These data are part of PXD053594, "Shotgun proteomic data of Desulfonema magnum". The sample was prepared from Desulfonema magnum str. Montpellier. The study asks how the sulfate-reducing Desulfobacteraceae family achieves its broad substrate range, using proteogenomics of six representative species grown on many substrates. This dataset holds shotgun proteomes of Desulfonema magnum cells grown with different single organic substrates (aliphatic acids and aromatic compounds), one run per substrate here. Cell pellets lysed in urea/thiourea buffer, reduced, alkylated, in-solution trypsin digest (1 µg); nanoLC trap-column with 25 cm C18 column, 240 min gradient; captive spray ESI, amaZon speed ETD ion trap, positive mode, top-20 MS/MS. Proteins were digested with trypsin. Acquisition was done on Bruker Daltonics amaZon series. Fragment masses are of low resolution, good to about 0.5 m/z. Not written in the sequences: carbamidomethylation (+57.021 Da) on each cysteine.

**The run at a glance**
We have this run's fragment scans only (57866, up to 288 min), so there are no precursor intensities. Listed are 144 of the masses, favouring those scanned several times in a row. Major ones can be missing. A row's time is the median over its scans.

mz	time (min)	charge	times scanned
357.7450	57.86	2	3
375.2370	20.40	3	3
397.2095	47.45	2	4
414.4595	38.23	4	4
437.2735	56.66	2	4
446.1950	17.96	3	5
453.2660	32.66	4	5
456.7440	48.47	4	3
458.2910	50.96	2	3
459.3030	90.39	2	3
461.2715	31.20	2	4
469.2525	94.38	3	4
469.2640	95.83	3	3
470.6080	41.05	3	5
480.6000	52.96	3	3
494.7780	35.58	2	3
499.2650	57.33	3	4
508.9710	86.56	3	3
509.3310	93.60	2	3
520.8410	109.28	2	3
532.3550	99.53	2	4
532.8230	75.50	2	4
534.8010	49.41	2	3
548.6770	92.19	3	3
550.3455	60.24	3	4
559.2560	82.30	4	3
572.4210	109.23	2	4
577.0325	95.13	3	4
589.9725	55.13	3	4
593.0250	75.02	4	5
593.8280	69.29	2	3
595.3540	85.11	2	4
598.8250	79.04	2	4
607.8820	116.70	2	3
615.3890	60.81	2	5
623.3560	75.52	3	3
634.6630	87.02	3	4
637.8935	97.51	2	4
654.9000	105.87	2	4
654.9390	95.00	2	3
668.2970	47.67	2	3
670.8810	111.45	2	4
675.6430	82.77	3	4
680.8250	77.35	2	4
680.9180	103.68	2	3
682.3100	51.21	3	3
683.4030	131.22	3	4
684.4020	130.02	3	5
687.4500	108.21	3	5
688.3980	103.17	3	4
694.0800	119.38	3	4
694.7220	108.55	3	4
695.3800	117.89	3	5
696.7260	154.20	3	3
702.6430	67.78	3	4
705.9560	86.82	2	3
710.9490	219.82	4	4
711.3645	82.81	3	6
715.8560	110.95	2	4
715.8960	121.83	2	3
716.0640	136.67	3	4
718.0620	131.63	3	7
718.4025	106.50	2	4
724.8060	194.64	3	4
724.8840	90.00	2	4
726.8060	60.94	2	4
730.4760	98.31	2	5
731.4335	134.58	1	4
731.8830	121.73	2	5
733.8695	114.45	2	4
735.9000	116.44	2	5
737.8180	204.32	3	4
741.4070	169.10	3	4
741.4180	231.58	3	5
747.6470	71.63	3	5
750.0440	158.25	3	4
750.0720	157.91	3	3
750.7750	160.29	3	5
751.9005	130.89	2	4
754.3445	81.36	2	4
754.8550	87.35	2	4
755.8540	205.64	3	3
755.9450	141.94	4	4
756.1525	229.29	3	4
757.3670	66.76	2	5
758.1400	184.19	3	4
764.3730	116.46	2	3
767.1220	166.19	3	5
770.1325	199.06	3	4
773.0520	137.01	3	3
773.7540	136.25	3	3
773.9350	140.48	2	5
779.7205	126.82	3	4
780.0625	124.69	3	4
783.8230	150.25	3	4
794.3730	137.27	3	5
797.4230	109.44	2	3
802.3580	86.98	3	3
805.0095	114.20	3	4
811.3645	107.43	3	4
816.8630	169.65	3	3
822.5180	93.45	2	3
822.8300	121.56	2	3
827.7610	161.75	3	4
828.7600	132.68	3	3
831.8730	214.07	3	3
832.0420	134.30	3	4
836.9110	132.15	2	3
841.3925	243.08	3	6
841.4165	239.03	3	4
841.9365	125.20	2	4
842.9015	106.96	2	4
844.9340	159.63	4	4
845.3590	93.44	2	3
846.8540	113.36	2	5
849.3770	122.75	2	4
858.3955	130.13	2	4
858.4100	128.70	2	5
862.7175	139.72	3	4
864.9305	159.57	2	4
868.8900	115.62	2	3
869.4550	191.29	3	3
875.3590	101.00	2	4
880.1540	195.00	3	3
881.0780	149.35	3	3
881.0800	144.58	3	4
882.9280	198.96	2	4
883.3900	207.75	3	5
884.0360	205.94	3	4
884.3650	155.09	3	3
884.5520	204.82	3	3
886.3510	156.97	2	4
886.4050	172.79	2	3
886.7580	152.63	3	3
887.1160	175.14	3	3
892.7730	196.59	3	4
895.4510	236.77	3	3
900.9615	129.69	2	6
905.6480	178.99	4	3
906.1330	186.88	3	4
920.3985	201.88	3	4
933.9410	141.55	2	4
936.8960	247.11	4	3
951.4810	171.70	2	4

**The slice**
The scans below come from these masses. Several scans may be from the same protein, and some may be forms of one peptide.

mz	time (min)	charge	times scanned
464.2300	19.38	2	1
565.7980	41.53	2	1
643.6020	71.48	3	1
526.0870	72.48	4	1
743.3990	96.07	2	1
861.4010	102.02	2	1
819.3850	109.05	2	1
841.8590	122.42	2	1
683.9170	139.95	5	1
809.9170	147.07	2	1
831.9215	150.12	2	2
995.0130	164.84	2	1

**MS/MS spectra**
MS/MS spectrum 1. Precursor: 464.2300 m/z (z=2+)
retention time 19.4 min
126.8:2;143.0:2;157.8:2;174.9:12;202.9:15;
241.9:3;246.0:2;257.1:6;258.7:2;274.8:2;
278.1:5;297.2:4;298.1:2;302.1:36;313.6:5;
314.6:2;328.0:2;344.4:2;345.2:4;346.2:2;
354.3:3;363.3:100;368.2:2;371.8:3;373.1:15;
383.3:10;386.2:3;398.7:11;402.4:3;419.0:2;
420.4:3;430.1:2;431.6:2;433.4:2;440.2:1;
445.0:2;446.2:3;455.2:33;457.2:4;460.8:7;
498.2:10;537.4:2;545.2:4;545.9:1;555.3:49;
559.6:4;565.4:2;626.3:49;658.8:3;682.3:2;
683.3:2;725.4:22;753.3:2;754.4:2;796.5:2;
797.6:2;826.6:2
Hits:
1. MAVAGDHAR (confidence 99%)
Annotated peaks: 174.9 = y1 or a2, 202.9 = b2, 246.0 = y2, 278.1 = y5^2, 302.1 = b3, 313.6 = y6^2, 345.2 = a4, 363.3 = y7^2, 373.1 = b4, 383.3 = y3, 398.7 = y8^2, 455.2 = parent-H2O^2, 498.2 = y4, 545.2 = b6, 555.3 = y5, 626.3 = y6, 725.4 = y7, 796.5 = y8

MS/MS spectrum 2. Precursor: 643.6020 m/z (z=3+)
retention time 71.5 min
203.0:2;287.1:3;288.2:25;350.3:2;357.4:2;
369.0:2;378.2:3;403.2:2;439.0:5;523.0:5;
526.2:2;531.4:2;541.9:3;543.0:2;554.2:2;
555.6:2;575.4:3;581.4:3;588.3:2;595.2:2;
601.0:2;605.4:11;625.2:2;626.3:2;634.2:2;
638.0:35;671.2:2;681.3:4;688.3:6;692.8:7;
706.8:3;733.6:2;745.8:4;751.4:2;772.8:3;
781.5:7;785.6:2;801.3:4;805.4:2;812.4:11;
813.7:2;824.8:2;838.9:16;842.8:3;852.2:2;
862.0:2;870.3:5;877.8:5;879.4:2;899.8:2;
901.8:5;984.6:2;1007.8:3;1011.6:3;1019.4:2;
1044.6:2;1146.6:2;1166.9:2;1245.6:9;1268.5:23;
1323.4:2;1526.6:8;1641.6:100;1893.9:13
Hits:
1. DHDADAECTIFHNDIR (confidence 99%)
Annotated peaks: 288.2 = y2, 403.2 = y3, 439.0 = b4, 554.2 = b5, 555.6 = b10-H2O^2, 588.3 = y9^2, 605.4 = y15^3, 625.2 = b6, 688.3 = y11^2, 706.8 = b12^2, 745.8 = y12^2, 781.5 = y13^2, 801.3 = y6, 812.4 = b14-H2O^2, 838.9 = y14^2, 877.8 = b15^2, 1526.6 = b13, 1641.6 = b14

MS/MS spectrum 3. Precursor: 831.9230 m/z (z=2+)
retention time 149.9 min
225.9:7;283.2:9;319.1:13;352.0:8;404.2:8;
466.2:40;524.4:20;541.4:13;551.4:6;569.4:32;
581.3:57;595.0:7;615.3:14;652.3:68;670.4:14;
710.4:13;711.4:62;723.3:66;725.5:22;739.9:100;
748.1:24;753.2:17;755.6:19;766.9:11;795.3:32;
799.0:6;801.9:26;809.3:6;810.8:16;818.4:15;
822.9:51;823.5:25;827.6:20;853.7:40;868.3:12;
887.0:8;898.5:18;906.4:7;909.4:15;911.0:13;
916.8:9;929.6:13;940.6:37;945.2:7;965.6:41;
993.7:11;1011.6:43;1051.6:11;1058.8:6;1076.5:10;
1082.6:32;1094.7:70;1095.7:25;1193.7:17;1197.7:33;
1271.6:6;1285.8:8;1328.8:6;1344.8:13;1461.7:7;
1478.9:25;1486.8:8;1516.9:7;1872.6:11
Hits:
1. AIGPMVEELAADFGDK (confidence 99%)
Annotated peaks: 319.1 = y3, 466.2 = y4, 541.4 = a6, 551.4 = b6-H2O, 569.4 = b6, 581.3 = y5, 652.3 = y6, 670.4 = a7, 711.4 = y13^2, 723.3 = y7, 739.9 = y14^2, 809.3 = b8-H2O, 818.4 = y8-H2O, 822.9 = parent-H2O^2, 827.6 = b8, 940.6 = b9, 965.6 = y9, 993.7 = b10-H2O, 1011.6 = b10, 1076.5 = y10-H2O, 1082.6 = b11, 1094.7 = y10, 1095.7 = y10 iso1, 1193.7 = y11, 1197.7 = b12, 1344.8 = b13, 1461.7 = y14-NH3, 1478.9 = y14, 1516.9 = b15

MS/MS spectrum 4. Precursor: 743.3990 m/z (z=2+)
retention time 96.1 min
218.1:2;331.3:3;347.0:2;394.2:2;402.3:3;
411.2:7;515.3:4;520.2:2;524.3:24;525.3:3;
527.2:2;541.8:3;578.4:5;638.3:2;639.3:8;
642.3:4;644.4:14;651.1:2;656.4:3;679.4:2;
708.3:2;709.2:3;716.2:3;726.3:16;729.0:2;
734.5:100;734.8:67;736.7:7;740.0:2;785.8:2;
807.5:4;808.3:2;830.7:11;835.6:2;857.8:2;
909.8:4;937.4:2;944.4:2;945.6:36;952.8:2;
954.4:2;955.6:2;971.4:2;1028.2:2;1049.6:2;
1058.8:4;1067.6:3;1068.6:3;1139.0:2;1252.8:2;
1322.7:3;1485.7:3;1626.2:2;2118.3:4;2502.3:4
Hits:
1. QGQNLDSVEIALAK (confidence 99%)
Annotated peaks: 218.1 = y2, 331.3 = y3, 402.3 = y4, 411.2 = b4-NH3, 515.3 = y5, 524.3 = b5-NH3, 525.3 = b5-NH3 iso1, 638.3 = b6-H2O, 639.3 = b6-NH3, 644.4 = y6, 656.4 = b6, 679.4 = y13^2, 726.3 = b7-NH3, 734.5 = parent-H2O^2, 830.7 = y8, 945.6 = y9, 954.4 = b9-NH3, 971.4 = b9, 1058.8 = y10, 1067.6 = b10-NH3, 1068.6 = b10-NH3 iso1, 1322.7 = b13-NH3

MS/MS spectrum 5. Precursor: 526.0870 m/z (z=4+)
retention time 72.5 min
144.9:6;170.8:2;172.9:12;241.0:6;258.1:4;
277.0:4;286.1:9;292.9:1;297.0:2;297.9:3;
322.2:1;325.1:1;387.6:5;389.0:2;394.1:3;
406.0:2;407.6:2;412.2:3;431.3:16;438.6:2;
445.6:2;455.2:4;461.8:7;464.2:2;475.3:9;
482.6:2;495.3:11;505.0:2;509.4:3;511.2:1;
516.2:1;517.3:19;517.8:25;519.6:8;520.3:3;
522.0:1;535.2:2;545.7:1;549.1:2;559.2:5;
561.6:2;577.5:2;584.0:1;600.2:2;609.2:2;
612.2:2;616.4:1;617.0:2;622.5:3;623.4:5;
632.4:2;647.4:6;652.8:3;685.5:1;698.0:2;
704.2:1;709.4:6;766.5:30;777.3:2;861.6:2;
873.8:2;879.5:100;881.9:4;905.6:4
Hits: none found

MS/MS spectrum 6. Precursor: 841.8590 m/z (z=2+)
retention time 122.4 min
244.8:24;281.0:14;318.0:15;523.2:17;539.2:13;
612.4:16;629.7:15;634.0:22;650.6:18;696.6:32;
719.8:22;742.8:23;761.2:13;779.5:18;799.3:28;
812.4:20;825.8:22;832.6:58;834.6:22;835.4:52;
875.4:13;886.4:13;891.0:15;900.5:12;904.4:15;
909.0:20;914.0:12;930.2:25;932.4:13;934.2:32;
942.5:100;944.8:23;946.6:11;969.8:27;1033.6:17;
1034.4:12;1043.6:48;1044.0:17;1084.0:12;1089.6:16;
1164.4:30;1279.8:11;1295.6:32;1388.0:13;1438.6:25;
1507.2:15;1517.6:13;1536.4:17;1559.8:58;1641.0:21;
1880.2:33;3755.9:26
Hits:
1. IMADYFYEMDDAAK (confidence 99%)
Annotated peaks: 719.8 = y12^2, 761.2 = y7-H2O, 779.5 = y7, 832.6 = parent-H2O^2, 886.4 = b7-H2O, 904.4 = b7, 942.5 = y8, 1033.6 = b8, 1034.4 = b8 iso1, 1089.6 = y9, 1164.4 = b9, 1438.6 = y12, 1536.4 = b13

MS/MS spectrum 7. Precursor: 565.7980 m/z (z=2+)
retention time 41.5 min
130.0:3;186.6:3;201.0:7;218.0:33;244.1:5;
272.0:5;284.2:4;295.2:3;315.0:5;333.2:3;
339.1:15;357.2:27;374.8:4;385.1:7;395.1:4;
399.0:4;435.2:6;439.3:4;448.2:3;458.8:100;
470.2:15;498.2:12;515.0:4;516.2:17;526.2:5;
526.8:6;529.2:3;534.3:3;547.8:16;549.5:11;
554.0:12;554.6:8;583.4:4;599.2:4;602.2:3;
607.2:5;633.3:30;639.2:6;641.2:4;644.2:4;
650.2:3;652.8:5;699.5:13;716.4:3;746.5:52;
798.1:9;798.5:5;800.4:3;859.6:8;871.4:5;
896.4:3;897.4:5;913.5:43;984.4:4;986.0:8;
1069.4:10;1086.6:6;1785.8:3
Hits:
1. VDGIIYHDAK (confidence 99%)
Annotated peaks: 130.0 = y1-NH3, 201.0 = y2-NH3, 218.0 = y2, 244.1 = a3, 272.0 = b3, 315.0 = y3-H2O, 333.2 = y3, 357.2 = a4, 385.1 = b4, 458.8 = y8^2, 470.2 = y4, 498.2 = b5, 516.2 = y9^2, 633.3 = y5, 746.5 = y6, 798.5 = b7, 859.6 = y7, 896.4 = b8-NH3, 913.5 = b8, 984.4 = b9

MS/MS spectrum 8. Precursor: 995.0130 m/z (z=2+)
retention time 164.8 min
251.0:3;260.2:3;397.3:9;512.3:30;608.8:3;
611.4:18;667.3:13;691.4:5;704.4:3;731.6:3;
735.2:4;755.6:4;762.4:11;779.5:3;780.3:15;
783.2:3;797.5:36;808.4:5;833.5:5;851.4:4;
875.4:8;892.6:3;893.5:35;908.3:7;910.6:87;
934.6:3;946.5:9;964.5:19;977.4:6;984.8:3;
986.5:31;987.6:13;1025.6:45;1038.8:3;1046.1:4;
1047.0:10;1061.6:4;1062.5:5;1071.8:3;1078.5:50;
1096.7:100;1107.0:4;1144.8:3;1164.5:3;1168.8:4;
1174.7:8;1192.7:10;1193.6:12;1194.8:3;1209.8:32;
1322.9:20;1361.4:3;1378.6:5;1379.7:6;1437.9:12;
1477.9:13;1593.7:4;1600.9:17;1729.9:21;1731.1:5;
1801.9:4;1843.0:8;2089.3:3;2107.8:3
Hits:
1. GMAEYDLIADIWVDHLK (confidence 99%)
Annotated peaks: 260.2 = b3, 397.3 = y3, 512.3 = y4, 611.4 = y5, 667.3 = b6, 762.4 = b7-H2O, 779.5 = y6-H2O, 780.3 = b7, 797.5 = y6, 875.4 = b8-H2O, 892.6 = y7-H2O, 893.5 = b8, 910.6 = y7, 946.5 = b9-H2O, 964.5 = b9, 986.5 = parent-H2O^2, 1025.6 = y8, 1061.6 = b10-H2O, 1062.5 = b10-NH3, 1096.7 = y9, 1164.5 = a11, 1174.7 = b11-H2O, 1192.7 = b11, 1209.8 = y10, 1322.9 = y11, 1378.6 = b12, 1437.9 = y12, 1477.9 = b13, 1600.9 = y13, 1729.9 = b15 or y14, 1843.0 = b16

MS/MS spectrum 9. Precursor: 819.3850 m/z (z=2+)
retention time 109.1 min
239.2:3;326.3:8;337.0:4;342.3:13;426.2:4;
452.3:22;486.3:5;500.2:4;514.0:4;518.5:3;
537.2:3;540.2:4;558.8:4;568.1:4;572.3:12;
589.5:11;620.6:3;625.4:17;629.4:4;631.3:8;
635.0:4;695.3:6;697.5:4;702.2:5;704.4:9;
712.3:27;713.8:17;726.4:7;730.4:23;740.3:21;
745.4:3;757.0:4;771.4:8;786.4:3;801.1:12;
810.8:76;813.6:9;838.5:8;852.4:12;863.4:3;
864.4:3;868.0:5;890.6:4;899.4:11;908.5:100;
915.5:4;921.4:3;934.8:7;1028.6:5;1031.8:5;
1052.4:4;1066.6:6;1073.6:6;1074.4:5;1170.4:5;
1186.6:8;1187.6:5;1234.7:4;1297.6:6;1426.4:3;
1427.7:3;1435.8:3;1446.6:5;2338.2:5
Hits:
1. VIEDDGTPDMIFTGK (confidence 99%)
Annotated peaks: 342.3 = b3, 452.3 = y4, 572.3 = b5, 629.4 = b6, 704.4 = y13-H2O^2, 712.3 = b7-H2O, 713.8 = y13^2, 730.4 = b7, 810.8 = parent-H2O^2, 890.6 = y8-H2O, 908.5 = y8, 1066.6 = y10, 1073.6 = b10, 1186.6 = b11, 1187.6 = b11 iso1

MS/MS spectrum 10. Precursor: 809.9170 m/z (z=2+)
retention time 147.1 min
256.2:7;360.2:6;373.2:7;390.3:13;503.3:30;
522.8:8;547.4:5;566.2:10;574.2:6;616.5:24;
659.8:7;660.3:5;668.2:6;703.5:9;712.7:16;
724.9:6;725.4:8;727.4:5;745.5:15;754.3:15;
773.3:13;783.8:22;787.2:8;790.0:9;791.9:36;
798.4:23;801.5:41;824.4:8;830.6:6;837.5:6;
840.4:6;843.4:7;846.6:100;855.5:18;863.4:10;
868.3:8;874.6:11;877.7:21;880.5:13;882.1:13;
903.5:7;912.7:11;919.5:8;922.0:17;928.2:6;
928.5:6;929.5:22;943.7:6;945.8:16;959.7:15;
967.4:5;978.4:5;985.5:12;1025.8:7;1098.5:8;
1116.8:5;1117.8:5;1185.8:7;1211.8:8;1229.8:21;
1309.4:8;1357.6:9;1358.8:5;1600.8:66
Hits:
1. VASSSDLITELLQDK (confidence 99%)
Annotated peaks: 373.2 = y3-NH3, 390.3 = y3, 503.3 = y4, 547.4 = b6, 616.5 = y5, 660.3 = b7, 724.9 = y13^2, 727.4 = y6-H2O, 745.5 = y6, 846.6 = y7, 874.6 = b9, 959.7 = y8, 985.5 = b10-H2O, 1098.5 = b11-H2O, 1116.8 = b11, 1211.8 = b12-H2O, 1229.8 = b12

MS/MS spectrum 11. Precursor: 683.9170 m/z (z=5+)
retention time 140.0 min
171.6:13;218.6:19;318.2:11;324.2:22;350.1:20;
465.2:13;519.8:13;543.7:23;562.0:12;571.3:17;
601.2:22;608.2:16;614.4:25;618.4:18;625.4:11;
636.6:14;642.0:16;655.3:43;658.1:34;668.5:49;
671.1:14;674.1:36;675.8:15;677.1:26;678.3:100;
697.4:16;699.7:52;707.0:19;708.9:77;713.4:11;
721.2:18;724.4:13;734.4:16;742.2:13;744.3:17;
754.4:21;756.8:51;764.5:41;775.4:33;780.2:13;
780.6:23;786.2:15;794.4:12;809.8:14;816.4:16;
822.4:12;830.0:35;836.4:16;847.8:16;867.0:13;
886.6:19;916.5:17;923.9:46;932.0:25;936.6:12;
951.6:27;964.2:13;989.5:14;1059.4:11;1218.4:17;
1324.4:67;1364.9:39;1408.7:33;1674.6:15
Hits: none found

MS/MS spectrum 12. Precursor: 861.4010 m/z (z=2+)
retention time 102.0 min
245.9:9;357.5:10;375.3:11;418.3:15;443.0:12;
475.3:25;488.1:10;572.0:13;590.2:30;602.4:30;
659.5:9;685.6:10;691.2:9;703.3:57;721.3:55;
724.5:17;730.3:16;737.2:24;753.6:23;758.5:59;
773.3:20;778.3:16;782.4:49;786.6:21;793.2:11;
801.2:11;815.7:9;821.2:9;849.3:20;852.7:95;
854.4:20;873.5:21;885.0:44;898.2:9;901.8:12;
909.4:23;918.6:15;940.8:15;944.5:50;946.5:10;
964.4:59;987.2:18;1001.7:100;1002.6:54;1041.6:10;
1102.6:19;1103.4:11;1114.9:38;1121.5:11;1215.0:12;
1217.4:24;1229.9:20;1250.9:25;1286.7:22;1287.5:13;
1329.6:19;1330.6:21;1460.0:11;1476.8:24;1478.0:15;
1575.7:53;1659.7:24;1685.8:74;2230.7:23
Hits:
1. GTGGYGDIGADGVNLEVK (confidence 99%)
Annotated peaks: 375.3 = y3, 418.3 = b5-H2O, 475.3 = b6-H2O, 590.2 = b7-H2O, 602.4 = y5, 703.3 = b8-H2O, 721.3 = b8, 758.5 = y7, 778.3 = b9, 782.4 = y16^2, 849.3 = b10, 852.7 = parent-H2O^2, 873.5 = y8, 944.5 = y9, 946.5 = b11-H2O, 964.4 = b11, 1001.7 = y10, 1002.6 = y10 iso1, 1114.9 = y11, 1229.9 = y12, 1286.7 = y13, 1329.6 = b15-H2O, 1330.6 = b15-NH3, 1476.8 = b16, 1478.0 = b16 iso1, 1575.7 = b17

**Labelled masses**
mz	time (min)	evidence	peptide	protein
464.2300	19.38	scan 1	MAVAGDHAR	Anaerobic cobalt chelatase (A0A975BN45)
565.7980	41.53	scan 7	VDGIIYHDAK	2-hydroxyglutaryl-CoA dehydratase, D-component (A0A975GME0)
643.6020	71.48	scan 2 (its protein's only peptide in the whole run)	DHDADAECTIFHNDIR	bamE (rests on one peptide)
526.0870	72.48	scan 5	unknown	-
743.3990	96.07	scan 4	QGQNLDSVEIALAK	Anaerobic cobalt chelatase (A0A975BN45)
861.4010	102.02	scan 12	GTGGYGDIGADGVNLEVK	Alginate export domain-containing protein (A0A975BV65)
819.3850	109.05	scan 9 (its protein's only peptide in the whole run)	VIEDDGTPDMIFTGK	etfB1 (rests on one peptide)
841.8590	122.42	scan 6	IMADYFYEMDDAAK	2-hydroxyglutaryl-CoA dehydratase, D-component (A0A975GME0)
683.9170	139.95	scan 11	unknown	-
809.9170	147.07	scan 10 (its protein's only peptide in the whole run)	VASSSDLITELLQDK	Isochorismatase family protein (A0A975BQG8) (rests on one peptide)
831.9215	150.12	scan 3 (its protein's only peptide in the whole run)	AIGPMVEELAADFGDK	trxA1 (rests on one peptide)
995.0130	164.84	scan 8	GMAEYDLIADIWVDHLK	Anaerobic cobalt chelatase (A0A975BN45)

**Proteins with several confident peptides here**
- Scans 1, 4 and 8: 3 peptides of Anaerobic cobalt chelatase (dnm_048060, A0A975BN45). These scans cover residues 85-98, 235-243 and 271-287 of its 293 residues.
- Scans 6 and 7: 2 peptides of 2-hydroxyglutaryl-CoA dehydratase, D-component (dnm_025890, A0A975GME0). These scans cover residues 21-34 and 349-358 of its 415 residues.